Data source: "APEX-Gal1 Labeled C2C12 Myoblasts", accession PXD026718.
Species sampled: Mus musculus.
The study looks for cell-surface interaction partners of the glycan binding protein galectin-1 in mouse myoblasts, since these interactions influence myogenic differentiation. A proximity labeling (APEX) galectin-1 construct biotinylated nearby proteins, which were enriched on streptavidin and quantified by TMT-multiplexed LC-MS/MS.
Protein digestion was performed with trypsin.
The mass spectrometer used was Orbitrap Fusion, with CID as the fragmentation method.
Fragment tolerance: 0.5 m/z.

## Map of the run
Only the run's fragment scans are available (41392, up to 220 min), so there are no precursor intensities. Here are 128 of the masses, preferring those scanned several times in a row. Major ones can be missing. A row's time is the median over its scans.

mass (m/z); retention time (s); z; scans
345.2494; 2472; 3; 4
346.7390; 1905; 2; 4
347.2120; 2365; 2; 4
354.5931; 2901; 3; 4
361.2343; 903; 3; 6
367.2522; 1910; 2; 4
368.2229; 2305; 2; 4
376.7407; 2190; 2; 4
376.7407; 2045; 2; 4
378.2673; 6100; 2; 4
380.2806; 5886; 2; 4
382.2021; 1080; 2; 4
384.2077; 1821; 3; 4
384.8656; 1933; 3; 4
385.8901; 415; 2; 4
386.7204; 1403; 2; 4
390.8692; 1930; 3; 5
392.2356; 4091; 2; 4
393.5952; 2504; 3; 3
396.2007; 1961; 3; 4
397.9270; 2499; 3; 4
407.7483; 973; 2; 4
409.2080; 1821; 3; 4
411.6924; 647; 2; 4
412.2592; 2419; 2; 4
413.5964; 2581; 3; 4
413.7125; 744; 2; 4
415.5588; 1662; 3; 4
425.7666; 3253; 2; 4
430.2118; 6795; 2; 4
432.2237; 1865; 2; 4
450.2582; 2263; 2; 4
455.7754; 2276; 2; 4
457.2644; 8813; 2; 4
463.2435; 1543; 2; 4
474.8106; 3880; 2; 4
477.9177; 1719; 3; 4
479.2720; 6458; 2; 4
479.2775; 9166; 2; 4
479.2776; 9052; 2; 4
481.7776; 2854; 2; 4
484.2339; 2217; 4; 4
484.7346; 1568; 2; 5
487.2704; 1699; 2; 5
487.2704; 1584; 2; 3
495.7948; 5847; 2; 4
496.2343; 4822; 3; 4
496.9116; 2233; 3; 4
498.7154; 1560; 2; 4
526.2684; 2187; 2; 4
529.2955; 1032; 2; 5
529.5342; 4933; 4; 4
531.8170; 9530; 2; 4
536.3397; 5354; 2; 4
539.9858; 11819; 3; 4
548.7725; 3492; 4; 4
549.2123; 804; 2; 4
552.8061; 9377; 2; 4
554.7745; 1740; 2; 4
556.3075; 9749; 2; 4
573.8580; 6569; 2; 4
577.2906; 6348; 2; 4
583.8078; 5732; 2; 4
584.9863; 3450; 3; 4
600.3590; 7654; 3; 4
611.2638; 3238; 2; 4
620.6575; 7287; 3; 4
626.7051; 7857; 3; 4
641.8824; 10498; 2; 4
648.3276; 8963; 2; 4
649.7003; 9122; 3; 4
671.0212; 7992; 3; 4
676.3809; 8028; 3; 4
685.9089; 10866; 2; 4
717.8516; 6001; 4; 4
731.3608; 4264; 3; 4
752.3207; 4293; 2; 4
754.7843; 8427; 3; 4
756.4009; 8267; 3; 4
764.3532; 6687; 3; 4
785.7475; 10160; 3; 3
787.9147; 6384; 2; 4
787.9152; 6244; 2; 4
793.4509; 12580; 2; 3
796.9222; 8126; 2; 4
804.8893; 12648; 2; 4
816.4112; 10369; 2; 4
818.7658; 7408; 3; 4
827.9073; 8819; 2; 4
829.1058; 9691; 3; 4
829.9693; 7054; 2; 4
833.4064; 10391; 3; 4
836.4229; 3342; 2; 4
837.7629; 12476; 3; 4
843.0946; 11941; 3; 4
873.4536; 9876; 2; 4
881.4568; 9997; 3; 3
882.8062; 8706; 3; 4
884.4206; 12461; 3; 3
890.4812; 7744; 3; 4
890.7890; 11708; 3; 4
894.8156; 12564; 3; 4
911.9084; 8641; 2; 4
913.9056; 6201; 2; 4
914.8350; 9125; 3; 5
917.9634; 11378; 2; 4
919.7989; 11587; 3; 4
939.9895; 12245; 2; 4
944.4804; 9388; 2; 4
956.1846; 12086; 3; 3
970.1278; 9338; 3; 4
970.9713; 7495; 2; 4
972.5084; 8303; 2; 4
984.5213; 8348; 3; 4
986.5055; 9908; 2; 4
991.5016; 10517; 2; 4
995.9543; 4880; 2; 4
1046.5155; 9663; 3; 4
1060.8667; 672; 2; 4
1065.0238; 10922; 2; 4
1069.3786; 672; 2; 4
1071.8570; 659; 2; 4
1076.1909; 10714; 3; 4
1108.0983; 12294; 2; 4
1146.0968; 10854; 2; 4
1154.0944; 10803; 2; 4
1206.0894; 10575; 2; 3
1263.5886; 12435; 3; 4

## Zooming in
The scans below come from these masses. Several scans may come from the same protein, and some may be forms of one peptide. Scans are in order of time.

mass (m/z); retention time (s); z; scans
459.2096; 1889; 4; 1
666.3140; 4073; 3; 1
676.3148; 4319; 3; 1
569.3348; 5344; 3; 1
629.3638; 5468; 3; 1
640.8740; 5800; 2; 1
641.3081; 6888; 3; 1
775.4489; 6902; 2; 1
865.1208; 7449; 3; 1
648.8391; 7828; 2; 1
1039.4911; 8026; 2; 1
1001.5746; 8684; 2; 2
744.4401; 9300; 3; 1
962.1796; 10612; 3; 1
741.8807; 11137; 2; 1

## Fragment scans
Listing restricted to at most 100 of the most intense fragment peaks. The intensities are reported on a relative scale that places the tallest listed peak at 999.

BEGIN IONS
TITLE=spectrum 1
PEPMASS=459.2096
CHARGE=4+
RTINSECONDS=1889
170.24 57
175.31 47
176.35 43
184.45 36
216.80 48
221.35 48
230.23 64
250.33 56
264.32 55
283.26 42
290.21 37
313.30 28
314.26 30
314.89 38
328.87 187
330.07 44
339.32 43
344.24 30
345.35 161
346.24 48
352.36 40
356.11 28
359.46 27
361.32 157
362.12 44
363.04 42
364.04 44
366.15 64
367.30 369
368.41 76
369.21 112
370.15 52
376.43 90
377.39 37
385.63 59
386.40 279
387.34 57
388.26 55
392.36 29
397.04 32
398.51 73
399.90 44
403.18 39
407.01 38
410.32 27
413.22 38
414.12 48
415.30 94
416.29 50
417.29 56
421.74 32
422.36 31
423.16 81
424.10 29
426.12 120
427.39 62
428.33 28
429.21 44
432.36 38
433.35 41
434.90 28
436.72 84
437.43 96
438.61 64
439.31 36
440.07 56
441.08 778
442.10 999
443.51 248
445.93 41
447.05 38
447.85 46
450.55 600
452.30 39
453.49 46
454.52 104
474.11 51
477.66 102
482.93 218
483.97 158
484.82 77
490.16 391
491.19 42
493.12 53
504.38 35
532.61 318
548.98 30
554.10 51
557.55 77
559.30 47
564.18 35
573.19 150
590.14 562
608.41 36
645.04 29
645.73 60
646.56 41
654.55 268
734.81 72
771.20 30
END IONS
Top hit: (+229.16)-HC(+57.02)EDVNEC(+57.02)ETRR
How sure: 0.98
From: Fibulin-2 (Fbln2, P37889)
Peak labels: 590.14 -> y9^2 | 490.16 -> y11^3 | 367.30 -> b1 | 532.61 -> y8^2 | 386.40 -> b4^2 | 654.55 -> y10^2 | 482.93 -> y7^2 | 328.87 -> b3^2 | 361.32 -> y5^2 | 426.12 -> y6^2 | 415.30 -> y3-17 | 436.72 -> y10^3 | 368.41 -> b1 13C | 432.36 -> y3

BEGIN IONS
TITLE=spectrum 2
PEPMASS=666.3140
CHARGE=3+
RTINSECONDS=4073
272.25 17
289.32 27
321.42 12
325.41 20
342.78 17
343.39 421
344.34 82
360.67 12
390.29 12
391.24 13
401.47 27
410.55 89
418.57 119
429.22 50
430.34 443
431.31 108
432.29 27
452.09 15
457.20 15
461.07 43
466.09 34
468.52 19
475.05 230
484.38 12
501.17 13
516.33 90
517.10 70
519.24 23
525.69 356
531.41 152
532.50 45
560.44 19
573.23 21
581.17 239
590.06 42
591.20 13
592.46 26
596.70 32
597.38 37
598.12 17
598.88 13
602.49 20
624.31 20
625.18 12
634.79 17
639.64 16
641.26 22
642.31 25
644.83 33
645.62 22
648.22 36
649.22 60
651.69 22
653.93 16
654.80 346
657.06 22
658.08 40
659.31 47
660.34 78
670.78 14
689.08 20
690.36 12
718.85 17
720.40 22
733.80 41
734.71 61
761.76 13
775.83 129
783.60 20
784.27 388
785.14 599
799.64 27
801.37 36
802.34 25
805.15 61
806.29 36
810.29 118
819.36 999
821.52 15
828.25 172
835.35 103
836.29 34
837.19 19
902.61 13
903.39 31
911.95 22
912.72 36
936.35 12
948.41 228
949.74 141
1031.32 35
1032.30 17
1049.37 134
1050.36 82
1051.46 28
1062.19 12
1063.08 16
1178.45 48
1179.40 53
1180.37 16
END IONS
Top hit: (+229.16)-TTC(+57.02)QDITEC(+57.02)QTSPAR
How sure: 0.99
From: Fibulin-2 (Fbln2, P37889)
Peak labels: 819.36 -> y7 | 430.34 -> y4 | 343.39 -> y3 | 784.27 -> b11^2 | 525.69 -> y9^2 or b7^2 | 475.05 -> y8^2 | 948.41 -> y8 or b6 | 828.25 -> b12^2 | 531.41 -> y5 | 1049.37 -> y9 or b7 | 775.83 -> b11-18^2 or b11-17^2 | 431.31 -> y4 13C | 835.35 -> b5 | 516.33 -> b7-18^2 or y9-18^2 | 410.55 -> y7^2 | 1178.45 -> b8 | 659.31 -> y6 | 532.50 -> y5 13C | 733.80 -> b10^2 | 836.29 -> b5 13C | 592.46 -> b3 | 642.31 -> y6-17 | 911.95 -> b14^2 | 720.40 -> b4

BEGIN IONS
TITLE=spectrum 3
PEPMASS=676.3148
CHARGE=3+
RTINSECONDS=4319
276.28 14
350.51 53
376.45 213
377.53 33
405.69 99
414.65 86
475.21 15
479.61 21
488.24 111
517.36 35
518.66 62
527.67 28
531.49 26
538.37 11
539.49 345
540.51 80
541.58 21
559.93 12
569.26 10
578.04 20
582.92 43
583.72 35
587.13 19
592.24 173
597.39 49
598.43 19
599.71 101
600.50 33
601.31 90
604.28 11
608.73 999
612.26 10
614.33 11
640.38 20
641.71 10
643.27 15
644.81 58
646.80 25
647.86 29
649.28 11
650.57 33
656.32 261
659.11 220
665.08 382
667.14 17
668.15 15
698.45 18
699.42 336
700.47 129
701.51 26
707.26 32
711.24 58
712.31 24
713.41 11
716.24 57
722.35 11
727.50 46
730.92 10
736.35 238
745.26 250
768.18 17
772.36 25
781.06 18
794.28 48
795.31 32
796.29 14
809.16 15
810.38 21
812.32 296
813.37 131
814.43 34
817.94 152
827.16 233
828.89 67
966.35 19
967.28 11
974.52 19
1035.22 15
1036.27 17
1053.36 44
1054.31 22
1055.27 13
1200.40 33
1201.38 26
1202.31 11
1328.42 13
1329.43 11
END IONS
Top hit: AEHC(+57.02)VNTPGSFQC(+57.02)YK(+229.16)
How sure: 0.99
From: Fibulin-2 (Fbln2, P37889)
Peak labels: 608.73 -> y8^2 | 665.08 -> b12^2 | 539.49 -> y2 | 699.42 -> y3 | 812.32 -> b7 | 745.26 -> b13^2 | 827.16 -> y4 | 659.11 -> y9^2 | 376.45 -> y1 | 592.24 -> b11-17^2 or b11-18^2 | 813.37 -> b7 13C | 700.47 -> y3 13C | 488.24 -> y5^2 | 599.71 -> y8-18^2 or y8-17^2 | 414.65 -> y4^2 | 540.51 -> y2 13C | 711.24 -> b6 | 597.39 -> b5 | 794.28 -> b7-18 | 1053.36 -> b10 | 377.53 -> y1 13C | 1200.40 -> b11 | 795.31 -> b7-18 13C | 531.49 -> y6^2 | 1201.38 -> b11 13C | 712.31 -> b6 13C | 1054.31 -> b10 13C | 810.38 -> y4-17 | 598.43 -> b5 13C

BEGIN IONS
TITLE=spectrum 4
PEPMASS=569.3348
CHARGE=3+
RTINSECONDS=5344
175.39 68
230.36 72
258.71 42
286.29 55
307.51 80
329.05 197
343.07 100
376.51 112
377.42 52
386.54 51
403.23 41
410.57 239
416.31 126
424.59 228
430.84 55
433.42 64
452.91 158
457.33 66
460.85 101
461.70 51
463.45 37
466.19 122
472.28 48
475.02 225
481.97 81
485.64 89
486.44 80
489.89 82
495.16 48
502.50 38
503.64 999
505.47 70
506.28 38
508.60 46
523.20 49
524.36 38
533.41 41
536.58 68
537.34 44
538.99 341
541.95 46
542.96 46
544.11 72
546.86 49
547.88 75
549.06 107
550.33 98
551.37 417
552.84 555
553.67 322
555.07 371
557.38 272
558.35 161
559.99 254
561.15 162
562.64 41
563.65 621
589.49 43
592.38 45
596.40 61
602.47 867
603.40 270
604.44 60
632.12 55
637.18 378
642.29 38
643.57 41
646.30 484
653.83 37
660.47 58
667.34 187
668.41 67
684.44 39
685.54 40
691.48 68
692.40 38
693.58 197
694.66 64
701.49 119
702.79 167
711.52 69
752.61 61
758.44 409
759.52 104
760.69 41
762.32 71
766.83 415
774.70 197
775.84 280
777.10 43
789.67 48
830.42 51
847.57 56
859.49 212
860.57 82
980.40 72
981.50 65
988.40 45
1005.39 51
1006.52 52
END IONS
Top hit: (+229.16)-RLNAYTGVVSLQR
How sure: 0.99
From: Fibulin-2 (Fbln2, P37889)
Peak labels: 503.64 -> b7^2 | 602.47 -> y5 or b9^2 | 563.65 -> p-18^3 | 552.84 -> b8^2 | 646.30 -> b10^2 | 766.83 -> b12^2 | 758.44 -> y7 | 637.18 -> b10-18^2 | 424.59 -> b5^2 | 475.02 -> b6^2 | 859.49 -> y8 | 693.58 -> b11-18^2 | 702.79 -> b11^2 | 416.31 -> y3 | 701.49 -> y6 | 759.52 -> y7 13C | 343.07 -> b4^2 or y6-17^2 | 860.57 -> y8 13C | 307.51 -> b3^2 | 847.57 -> b5 | 684.44 -> b4

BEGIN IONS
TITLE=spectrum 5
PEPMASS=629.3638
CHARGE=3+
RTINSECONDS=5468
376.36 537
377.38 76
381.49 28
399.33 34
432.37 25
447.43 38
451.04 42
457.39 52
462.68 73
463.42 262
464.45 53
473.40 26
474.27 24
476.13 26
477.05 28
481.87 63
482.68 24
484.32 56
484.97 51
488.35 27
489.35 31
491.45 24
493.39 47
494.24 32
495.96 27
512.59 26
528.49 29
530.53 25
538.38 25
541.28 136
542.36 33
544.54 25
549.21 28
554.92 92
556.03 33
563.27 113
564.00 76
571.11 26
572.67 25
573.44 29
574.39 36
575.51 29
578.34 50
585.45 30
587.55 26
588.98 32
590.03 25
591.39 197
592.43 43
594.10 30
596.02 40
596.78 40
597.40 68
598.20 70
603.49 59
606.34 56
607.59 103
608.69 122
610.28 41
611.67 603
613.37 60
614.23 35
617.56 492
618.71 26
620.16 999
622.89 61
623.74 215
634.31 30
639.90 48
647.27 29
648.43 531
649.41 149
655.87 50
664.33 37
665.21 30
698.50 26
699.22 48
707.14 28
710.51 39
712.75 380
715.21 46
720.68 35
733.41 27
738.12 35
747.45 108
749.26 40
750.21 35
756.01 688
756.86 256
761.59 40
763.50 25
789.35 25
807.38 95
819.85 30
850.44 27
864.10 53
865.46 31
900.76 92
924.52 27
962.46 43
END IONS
Top hit: K(+229.16)ENYVVYLGQSK(+229.16)
How sure: 0.70
From: Urokinase-type plasminogen activator (Plau, P06869), if the peptide is right
Peak labels: 620.16 -> b8^2 | 756.01 -> b11^2 | 376.36 -> y1 | 648.43 -> y4 | 712.75 -> b10^2 | 463.42 -> y2 | 623.74 -> p-18^3 | 591.39 -> y3 | 649.41 -> y4 13C | 563.27 -> b7^2 | 377.38 -> y1 13C | 464.45 -> y2 13C | 592.43 -> y3 13C | 761.59 -> y5 | 924.52 -> y6

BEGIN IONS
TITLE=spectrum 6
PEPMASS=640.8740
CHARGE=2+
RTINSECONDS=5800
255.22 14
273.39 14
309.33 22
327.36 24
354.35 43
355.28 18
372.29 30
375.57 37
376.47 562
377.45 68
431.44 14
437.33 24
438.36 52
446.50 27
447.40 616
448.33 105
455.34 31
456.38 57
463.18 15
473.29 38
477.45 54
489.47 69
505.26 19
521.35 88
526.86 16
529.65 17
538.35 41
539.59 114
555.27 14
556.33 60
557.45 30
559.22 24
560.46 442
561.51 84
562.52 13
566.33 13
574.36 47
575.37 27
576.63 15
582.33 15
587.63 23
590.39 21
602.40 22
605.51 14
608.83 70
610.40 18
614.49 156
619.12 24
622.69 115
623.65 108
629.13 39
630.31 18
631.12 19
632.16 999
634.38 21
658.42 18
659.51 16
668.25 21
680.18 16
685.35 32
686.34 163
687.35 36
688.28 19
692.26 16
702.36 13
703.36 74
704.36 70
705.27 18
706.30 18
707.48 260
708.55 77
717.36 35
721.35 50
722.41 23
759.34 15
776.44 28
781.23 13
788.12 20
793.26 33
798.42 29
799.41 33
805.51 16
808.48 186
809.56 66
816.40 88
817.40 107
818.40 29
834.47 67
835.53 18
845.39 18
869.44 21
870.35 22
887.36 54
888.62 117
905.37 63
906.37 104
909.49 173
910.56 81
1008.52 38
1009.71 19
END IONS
Top hit: QGSVTTFLAK(+229.16)
How sure: 0.99
From: Fibulin-2 (Fbln2, P37889)
Peak labels: 632.16 -> p-18^2 | 447.40 -> y2 | 376.47 -> y1 | 560.46 -> y3 | 707.48 -> y4 | 808.48 -> y5 | 909.49 -> y6 | 888.62 -> b9-17 | 539.59 -> y8-18^2 | 817.40 -> b8-17 | 448.33 -> y2 13C | 816.40 -> b8-18 | 561.51 -> y3 13C | 910.56 -> y6 13C | 708.55 -> y4 13C | 703.36 -> b7-18 | 377.45 -> y1 13C | 834.47 -> b8 | 809.56 -> y5 13C | 905.37 -> b9 | 556.33 -> b6-18 | 721.35 -> b7 | 574.36 -> b6 | 354.35 -> b4-18 | 473.29 -> b5 | 372.29 -> b4 | 818.40 -> b8-17 13C | 722.41 -> b7 13C | 835.53 -> b8 13C

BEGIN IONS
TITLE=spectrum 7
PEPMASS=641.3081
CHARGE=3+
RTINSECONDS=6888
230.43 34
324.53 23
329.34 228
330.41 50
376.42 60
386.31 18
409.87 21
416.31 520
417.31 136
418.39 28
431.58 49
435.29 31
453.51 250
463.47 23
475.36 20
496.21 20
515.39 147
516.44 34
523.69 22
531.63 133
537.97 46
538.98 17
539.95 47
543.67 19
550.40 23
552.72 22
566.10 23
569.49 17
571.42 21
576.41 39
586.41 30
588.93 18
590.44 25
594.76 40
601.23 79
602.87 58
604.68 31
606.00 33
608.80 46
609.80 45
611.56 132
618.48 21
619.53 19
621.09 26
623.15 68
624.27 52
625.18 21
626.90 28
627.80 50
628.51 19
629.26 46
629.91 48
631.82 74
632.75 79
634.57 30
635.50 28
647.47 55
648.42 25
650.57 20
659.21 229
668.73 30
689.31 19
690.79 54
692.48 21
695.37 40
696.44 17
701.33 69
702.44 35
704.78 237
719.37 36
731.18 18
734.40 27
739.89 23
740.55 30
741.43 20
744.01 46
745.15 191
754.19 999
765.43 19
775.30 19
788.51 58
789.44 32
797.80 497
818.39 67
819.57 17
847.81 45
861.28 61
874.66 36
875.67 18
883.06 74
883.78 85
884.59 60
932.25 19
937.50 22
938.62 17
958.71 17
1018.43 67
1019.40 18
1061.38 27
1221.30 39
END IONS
Top hit: (+229.16)-TC(+57.02)IDVNEC(+57.02)WVSPGR
How sure: 0.99
From: Fibulin-2 (Fbln2, P37889)
Peak labels: 754.19 -> b10^2 | 416.31 -> y4 | 797.80 -> b11^2 | 704.78 -> b9^2 | 329.34 -> y3 | 745.15 -> b10-18^2 | 515.39 -> y5 | 417.31 -> y4 13C | 531.63 -> b7^2 | 611.56 -> b8^2 | 818.39 -> b5 | 861.28 -> y7 | 576.41 -> a3 | 719.37 -> b4 | 516.44 -> y5 13C | 552.72 -> y9^2 | 819.57 -> b5 13C

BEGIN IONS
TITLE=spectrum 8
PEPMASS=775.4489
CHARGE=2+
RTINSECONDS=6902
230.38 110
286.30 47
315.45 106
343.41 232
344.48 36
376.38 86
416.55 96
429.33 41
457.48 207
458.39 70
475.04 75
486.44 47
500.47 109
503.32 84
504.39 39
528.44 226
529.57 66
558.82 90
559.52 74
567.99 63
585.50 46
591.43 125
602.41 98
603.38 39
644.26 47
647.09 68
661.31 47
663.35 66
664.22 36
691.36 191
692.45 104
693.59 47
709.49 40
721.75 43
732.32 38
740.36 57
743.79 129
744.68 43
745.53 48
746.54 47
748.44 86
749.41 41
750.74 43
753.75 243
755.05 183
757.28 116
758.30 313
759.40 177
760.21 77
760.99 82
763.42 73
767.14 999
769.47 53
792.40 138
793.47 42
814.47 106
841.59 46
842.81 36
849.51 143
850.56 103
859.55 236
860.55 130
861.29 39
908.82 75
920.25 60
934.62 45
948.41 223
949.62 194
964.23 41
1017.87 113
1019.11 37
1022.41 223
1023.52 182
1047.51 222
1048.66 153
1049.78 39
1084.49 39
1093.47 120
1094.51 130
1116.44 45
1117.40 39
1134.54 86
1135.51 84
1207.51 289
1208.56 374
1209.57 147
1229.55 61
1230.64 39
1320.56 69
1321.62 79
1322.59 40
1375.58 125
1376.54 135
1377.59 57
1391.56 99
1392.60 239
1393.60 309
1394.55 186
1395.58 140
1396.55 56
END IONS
Relative to scan 4, this peptide measures about 156.10 Da lighter. The peaks in common include scan 4's y7 and y8. Moved by the same mass: that scan's b4 to 528.44 (b3 here), b5 to 691.36 (b4 here).
Top hit: (+229.16)-LNAYTGVVSLQR
How sure: 0.99
From: Fibulin-2 (Fbln2, P37889)
Peak labels: 758.30 -> y7 | 1207.51 -> y11 | 859.55 -> y8 | 343.41 -> b1 | 528.44 -> b3 | 948.41 -> b7 | 1022.41 -> y9 | 1047.51 -> b8 | 457.48 -> b2 | 691.36 -> b4 | 1023.52 -> y9 13C | 759.40 -> y7 13C | 1048.66 -> b8 13C | 849.51 -> b6 | 792.40 -> b5 | 1376.54 -> b11 13C | 860.55 -> y8 13C | 1375.58 -> b11 | 1093.47 -> y10 | 500.47 -> a3 | 692.45 -> b4 13C | 602.41 -> y5 | 1134.54 -> b9 | 503.32 -> y4 | 458.39 -> b2 13C | 529.57 -> b3 13C | 663.35 -> a4 | 1229.55 -> b10-18 | 740.36 -> y7-18 | 841.59 -> y8-18 | 1116.44 -> b9-18 | 793.47 -> b5 13C | 429.33 -> a2 | 1117.40 -> b9-18 13C | 603.38 -> y5 13C

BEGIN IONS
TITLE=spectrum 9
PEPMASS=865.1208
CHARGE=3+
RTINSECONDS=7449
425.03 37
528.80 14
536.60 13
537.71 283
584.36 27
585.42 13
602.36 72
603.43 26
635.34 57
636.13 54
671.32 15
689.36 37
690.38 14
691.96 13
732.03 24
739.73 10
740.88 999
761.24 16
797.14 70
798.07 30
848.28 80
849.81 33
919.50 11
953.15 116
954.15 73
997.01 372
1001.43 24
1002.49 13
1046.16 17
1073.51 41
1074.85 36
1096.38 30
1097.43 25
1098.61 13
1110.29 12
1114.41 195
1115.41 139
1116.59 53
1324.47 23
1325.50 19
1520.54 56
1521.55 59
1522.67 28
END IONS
Top hit: SESAQVSPNTIPLPVPQPNTC(+57.02)K(+229.16)
How sure: 0.99
From: Fibulin-2 (Fbln2, P37889)
Peak labels: 740.88 -> y11^2 | 997.01 -> y16^2 | 537.71 -> y7^2 | 1114.41 -> b11 | 1115.41 -> b11 13C | 953.15 -> y15^2 | 848.28 -> y5 | 602.36 -> b6 | 797.14 -> y12^2 | 1521.55 -> b15 13C | 635.34 -> y9^2 | 1520.54 -> b15 | 1073.51 -> y7 | 689.36 -> b7 | 1096.38 -> b11-18 | 603.43 -> b6 13C | 1001.43 -> b10 | 1324.47 -> b13 | 1325.50 -> b13 13C | 690.38 -> b7 13C | 1002.49 -> b10 13C

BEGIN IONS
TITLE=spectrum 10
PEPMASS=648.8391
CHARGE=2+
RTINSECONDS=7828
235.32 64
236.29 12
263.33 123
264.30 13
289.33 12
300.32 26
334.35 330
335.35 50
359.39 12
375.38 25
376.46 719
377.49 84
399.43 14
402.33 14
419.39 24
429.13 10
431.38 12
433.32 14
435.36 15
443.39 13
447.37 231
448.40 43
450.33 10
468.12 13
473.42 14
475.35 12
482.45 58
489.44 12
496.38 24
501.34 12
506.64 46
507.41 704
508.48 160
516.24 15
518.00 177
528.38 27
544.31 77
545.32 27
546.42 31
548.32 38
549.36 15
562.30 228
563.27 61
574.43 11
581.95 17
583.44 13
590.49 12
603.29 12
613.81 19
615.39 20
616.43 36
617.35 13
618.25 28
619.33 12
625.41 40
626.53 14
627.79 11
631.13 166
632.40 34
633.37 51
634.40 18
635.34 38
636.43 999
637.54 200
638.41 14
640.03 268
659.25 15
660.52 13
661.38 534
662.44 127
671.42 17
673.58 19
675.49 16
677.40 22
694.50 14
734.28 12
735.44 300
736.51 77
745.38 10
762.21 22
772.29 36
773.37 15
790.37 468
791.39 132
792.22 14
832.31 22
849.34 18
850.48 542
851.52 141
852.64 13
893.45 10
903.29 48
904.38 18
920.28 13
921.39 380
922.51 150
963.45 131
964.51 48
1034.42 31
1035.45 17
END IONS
Top hit: DFALDVEMK(+229.16)
How sure: 0.99
From: Fibulin-2 (Fbln2, P37889)
Peak labels: 636.43 -> y3 | 376.46 -> y1 | 507.41 -> y2 | 850.48 -> y5 | 661.38 -> b6 | 790.37 -> b7 | 921.39 -> b8 | 334.35 -> b3 | 735.44 -> y4 | 640.03 -> p-18^2 | 447.37 -> b4 | 562.30 -> b5 | 637.54 -> y3 13C | 518.00 -> y7^2 | 508.48 -> y2 13C | 922.51 -> b8 13C | 851.52 -> y5 13C | 791.39 -> b7 13C | 963.45 -> y6 | 662.44 -> b6 13C | 263.33 -> b2 | 377.49 -> y1 13C | 544.31 -> b5-18 | 736.51 -> y4 13C | 235.32 -> a2 | 563.27 -> b5 13C | 482.45 -> y6^2 | 633.37 -> a6 | 964.51 -> y6 13C | 448.40 -> b4 13C | 772.29 -> b7-18 | 545.32 -> b5-18 13C | 419.39 -> a4 | 773.37 -> b7-18 13C

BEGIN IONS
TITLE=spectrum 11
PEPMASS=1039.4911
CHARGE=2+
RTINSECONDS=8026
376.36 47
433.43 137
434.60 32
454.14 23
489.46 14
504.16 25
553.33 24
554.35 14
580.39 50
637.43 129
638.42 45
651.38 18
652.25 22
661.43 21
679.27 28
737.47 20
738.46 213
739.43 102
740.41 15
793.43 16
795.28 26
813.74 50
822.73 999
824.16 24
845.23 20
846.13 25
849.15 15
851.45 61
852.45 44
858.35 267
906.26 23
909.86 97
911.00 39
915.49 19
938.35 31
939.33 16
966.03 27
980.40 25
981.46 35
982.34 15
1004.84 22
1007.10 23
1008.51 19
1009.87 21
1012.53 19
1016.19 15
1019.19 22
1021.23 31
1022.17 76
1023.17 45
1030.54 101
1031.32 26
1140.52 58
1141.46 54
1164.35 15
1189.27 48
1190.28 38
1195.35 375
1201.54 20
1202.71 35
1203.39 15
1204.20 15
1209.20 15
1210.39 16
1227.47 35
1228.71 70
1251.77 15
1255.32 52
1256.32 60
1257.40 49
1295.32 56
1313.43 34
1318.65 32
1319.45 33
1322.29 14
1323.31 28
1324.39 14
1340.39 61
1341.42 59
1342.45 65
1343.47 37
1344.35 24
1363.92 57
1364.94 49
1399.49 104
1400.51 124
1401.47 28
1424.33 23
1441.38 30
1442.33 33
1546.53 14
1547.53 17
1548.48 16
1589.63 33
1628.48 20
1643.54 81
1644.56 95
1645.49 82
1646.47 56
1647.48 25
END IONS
Top hit: FTDAPFGSDC(+57.02)EITGFGK(+229.16)
How sure: 0.99
From: Urokinase-type plasminogen activator (Plau, P06869)
Peak labels: 822.73 -> y13^2 | 858.35 -> y14^2 | 738.46 -> y5 | 433.43 -> y2 | 637.43 -> y4 | 1399.49 -> y11 | 739.43 -> y5 13C | 1030.54 -> p-18^2 | 1644.56 -> y13 13C | 1643.54 -> y13 | 1342.45 -> y10 | 1340.39 -> b12 | 851.45 -> y6 | 1341.42 -> b12 13C | 1140.52 -> y8 | 580.39 -> y3 | 376.36 -> y1 | 638.42 -> y4 13C | 1343.47 -> y10 13C | 1227.47 -> b11 | 1442.33 -> b13 13C | 434.60 -> y2 13C | 938.35 -> b9 | 1441.38 -> b13 | 679.27 -> b6 | 966.03 -> y16^2 | 795.28 -> a8 | 504.16 -> a5 | 980.40 -> y7 | 939.33 -> b9 13C

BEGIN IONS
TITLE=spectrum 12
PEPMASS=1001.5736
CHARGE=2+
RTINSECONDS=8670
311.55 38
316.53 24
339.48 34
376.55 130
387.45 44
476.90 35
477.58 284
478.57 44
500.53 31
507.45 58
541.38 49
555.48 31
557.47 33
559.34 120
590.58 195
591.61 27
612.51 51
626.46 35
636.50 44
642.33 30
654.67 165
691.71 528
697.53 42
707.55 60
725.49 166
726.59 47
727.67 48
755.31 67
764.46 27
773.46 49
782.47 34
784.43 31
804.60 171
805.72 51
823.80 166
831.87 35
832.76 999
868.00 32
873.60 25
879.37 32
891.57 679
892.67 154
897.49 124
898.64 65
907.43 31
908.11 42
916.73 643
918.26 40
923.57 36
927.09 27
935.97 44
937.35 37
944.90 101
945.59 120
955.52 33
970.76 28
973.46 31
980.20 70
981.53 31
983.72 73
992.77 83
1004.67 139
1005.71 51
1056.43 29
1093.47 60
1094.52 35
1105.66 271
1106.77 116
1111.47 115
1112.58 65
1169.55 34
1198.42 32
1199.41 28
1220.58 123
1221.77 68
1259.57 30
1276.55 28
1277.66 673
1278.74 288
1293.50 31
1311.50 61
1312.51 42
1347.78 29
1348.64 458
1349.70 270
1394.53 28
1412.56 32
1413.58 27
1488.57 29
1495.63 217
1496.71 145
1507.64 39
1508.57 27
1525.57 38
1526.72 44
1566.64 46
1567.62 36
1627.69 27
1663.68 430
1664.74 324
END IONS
Top hit: IGPAPAFAGDTISLTITK(+229.16)
How sure: 0.99
From: Fibulin-2 (Fbln2, P37889)
Peak labels: 832.76 -> y14^2 | 891.57 -> y6 | 1277.66 -> y10 | 916.73 -> y16^2 | 691.71 -> y4 | 1348.64 -> y11 | 1663.68 -> y14 | 1664.74 -> y14 13C | 1278.74 -> y10 13C | 477.58 -> y2 | 1105.66 -> y8 | 1349.70 -> y11 13C | 1495.63 -> y12 | 590.58 -> y3 | 804.60 -> y5 | 725.49 -> b8 | 654.67 -> b7 | 892.67 -> y6 13C | 1496.71 -> y12 13C | 1004.67 -> y7 | 376.55 -> y1 | 897.49 -> b10 | 1220.58 -> y9 | 1106.77 -> y8 13C | 1111.47 -> b12 | 944.90 -> y17^2 | 992.77 -> p-18^2 | 1221.77 -> y9 13C | 898.64 -> b10 13C | 1112.58 -> b12 13C | 707.55 -> b8-18 | 507.45 -> b6 | 805.72 -> y5 13C | 1005.71 -> y7 13C | 726.59 -> b8 13C | 478.57 -> y2 13C | 636.50 -> b7-18 | 697.53 -> a8 | 626.46 -> a7 | 782.47 -> b9 | 879.37 -> b10-18 | 764.46 -> b9-18 | 591.61 -> y3 13C | 873.60 -> y6-18

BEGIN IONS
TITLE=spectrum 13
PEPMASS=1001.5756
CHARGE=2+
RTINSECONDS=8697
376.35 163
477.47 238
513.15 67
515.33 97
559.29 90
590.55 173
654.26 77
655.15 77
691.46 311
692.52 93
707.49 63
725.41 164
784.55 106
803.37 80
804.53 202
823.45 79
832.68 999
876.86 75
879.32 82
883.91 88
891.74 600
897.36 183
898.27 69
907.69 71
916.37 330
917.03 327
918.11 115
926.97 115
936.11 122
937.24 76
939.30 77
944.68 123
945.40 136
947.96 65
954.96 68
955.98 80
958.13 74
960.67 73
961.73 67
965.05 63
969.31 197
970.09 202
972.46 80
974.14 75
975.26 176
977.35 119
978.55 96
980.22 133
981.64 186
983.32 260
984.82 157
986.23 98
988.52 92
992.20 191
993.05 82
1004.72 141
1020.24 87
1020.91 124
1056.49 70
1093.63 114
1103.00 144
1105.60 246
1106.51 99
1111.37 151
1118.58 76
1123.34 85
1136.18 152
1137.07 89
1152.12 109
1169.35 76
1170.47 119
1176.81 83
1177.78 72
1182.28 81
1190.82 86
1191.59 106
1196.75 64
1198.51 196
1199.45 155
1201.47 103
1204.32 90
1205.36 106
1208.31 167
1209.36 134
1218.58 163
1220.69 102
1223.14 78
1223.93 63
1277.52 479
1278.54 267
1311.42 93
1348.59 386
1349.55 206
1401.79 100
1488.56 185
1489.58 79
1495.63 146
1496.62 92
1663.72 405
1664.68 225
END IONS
Same precursor as scan 12 and at about the same time. The peaks in common include scan 12's y8, y9, y10, y11, y12, y14, y14^2 and y16^2.
Top hit: IGPAPAFAGDTISLTITK(+229.16)
How sure: 0.99
From: Fibulin-2 (Fbln2, P37889)
Peak labels: 832.68 -> y14^2 | 891.74 -> y6 | 1277.52 -> y10 | 1663.72 -> y14 | 1348.59 -> y11 | 916.37 -> y16^2 | 691.46 -> y4 | 1278.54 -> y10 13C | 1105.60 -> y8 | 477.47 -> y2 | 1664.68 -> y14 13C | 1349.55 -> y11 13C | 804.53 -> y5 | 1198.51 -> b13 | 897.36 -> b10 | 590.55 -> y3 | 725.41 -> b8 | 376.35 -> y1 | 1199.45 -> b13 13C | 1111.37 -> b12 | 1495.63 -> y12 | 1004.72 -> y7 | 1093.63 -> b12-18 | 1220.69 -> y9 | 1106.51 -> y8 13C | 692.52 -> y4 13C | 1311.42 -> b14 | 1496.62 -> y12 13C | 879.32 -> b10-18 | 823.45 -> y14-18^2 | 654.26 -> b7 | 898.27 -> b10 13C | 707.49 -> b8-18

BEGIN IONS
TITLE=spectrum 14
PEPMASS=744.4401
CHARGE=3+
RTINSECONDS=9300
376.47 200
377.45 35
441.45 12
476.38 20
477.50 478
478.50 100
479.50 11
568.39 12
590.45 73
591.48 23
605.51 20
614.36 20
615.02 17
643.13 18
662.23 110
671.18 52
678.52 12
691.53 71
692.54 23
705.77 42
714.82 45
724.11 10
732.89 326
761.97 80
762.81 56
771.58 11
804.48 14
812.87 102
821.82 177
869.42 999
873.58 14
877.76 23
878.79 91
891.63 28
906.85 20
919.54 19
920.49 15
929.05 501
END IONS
Against scan 13, the neutral mass is about 229.16 Da heavier. Recurring here: scan 13's y1, y2, y3, y4 and y6.
Top hit: (+229.16)-IGPAPAFAGDTISLTITK(+229.16)
How sure: 0.90
From: Fibulin-2 (Fbln2, P37889)
Peak labels: 477.50 -> y2 | 376.47 -> y1 | 821.82 -> b15^2 | 662.23 -> b12-18^2 | 812.87 -> b15-18^2 or b15-17^2 | 478.50 -> y2 13C | 761.97 -> b14-18^2 | 590.45 -> y3 | 691.53 -> y4 | 671.18 -> b12^2 | 377.45 -> y1 13C | 891.63 -> y6 | 591.48 -> y3 13C | 692.54 -> y4 13C | 605.51 -> b11-18^2

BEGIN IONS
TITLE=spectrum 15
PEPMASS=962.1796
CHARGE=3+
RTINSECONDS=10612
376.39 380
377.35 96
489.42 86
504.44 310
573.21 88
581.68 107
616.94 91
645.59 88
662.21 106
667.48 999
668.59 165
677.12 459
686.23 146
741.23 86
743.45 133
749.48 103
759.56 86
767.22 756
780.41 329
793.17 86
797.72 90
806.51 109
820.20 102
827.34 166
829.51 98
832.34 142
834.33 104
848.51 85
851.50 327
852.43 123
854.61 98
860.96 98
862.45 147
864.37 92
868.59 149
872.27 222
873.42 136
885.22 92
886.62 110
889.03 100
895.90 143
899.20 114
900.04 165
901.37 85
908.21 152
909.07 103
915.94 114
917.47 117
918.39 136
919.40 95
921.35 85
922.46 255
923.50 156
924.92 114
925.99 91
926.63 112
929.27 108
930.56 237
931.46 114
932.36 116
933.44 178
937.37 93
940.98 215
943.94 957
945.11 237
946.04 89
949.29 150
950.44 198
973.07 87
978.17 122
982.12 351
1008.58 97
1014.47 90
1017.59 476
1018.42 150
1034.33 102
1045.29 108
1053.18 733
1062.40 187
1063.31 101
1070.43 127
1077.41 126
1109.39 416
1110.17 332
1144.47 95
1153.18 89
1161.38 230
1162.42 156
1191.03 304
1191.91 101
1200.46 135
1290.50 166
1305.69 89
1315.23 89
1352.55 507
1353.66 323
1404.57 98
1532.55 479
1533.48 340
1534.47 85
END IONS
Top hit: (+229.16)-IVGGEFTEVENQPWFAAIYQK(+229.16)
How sure: 0.99
From: Urokinase-type plasminogen activator (Plau, P06869)
Peak labels: 667.48 -> y3 | 767.22 -> b12^2 | 1053.18 -> b17^2 | 1352.55 -> y9 | 1532.55 -> b12 | 1017.59 -> b16^2 | 677.12 -> y9^2 | 1109.39 -> b18^2 | 376.39 -> y1 | 982.12 -> b15^2 | 1533.48 -> b12 13C | 780.41 -> y4 | 851.50 -> y5 | 1353.66 -> y9 13C | 504.44 -> y2 | 1191.03 -> b19^2 | 922.46 -> y6 | 1062.40 -> b8 | 933.44 -> b7 | 1290.50 -> b10 | 668.59 -> y3 13C | 923.50 -> y6 13C | 862.45 -> y12^2 | 832.34 -> b6 | 852.43 -> y5 13C | 1063.31 -> b8 13C | 1404.57 -> b11 | 377.35 -> y1 13C | 741.23 -> y10^2

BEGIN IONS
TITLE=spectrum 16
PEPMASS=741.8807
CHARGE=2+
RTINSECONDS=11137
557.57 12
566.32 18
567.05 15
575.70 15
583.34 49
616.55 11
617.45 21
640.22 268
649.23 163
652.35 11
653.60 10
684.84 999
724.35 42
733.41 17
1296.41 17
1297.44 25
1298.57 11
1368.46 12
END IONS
Top hit: (+229.16)-M(+15.99)YIFFTTFAP
How sure: 0.60
From: Fibulin-2 (Fbln2, P37889), if the peptide is right
Peak labels: none made

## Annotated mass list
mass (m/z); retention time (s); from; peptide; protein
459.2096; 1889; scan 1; (+229.16)-HC(+57.02)EDVNEC(+57.02)ETRR; Fbln2
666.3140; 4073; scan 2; (+229.16)-TTC(+57.02)QDITEC(+57.02)QTSPAR; Fbln2
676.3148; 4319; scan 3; AEHC(+57.02)VNTPGSFQC(+57.02)YK(+229.16); Fbln2
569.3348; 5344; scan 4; (+229.16)-RLNAYTGVVSLQR; Fbln2
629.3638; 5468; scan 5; K(+229.16)ENYVVYLGQSK(+229.16) (uncertain); Plau, if the peptide is right
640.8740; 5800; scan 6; QGSVTTFLAK(+229.16); Fbln2
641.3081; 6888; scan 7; (+229.16)-TC(+57.02)IDVNEC(+57.02)WVSPGR; Fbln2
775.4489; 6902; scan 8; (+229.16)-LNAYTGVVSLQR; Fbln2
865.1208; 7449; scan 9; SESAQVSPNTIPLPVPQPNTC(+57.02)K(+229.16); Fbln2
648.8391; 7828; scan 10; DFALDVEMK(+229.16); Fbln2
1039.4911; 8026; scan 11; FTDAPFGSDC(+57.02)EITGFGK(+229.16); Plau
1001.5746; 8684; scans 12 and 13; IGPAPAFAGDTISLTITK(+229.16); Fbln2
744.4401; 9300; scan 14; (+229.16)-IGPAPAFAGDTISLTITK(+229.16); Fbln2
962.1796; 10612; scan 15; (+229.16)-IVGGEFTEVENQPWFAAIYQK(+229.16); Plau
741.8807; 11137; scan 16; (+229.16)-M(+15.99)YIFFTTFAP (uncertain); Fbln2, if the peptide is right

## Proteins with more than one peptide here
- Scans 1, 2, 3, 4, 6, 7, 8, 9, 10, 12, 13 and 14: 10 peptides of Fibulin-2 (Fbln2, P37889). These scans cover residues 653-674, 770-784, 935-948, 977-988, 1108-1122, 1143-1160, 1171-1183, 1190-1198 and 1202-1211 of its 1221 residues. Scan 16 may belong here too.
- Scans 11 and 15: 2 peptides of Urokinase-type plasminogen activator (Plau, P06869). These scans cover residues 180-200 and 306-322 of its 433 residues. Scan 5 may belong here too.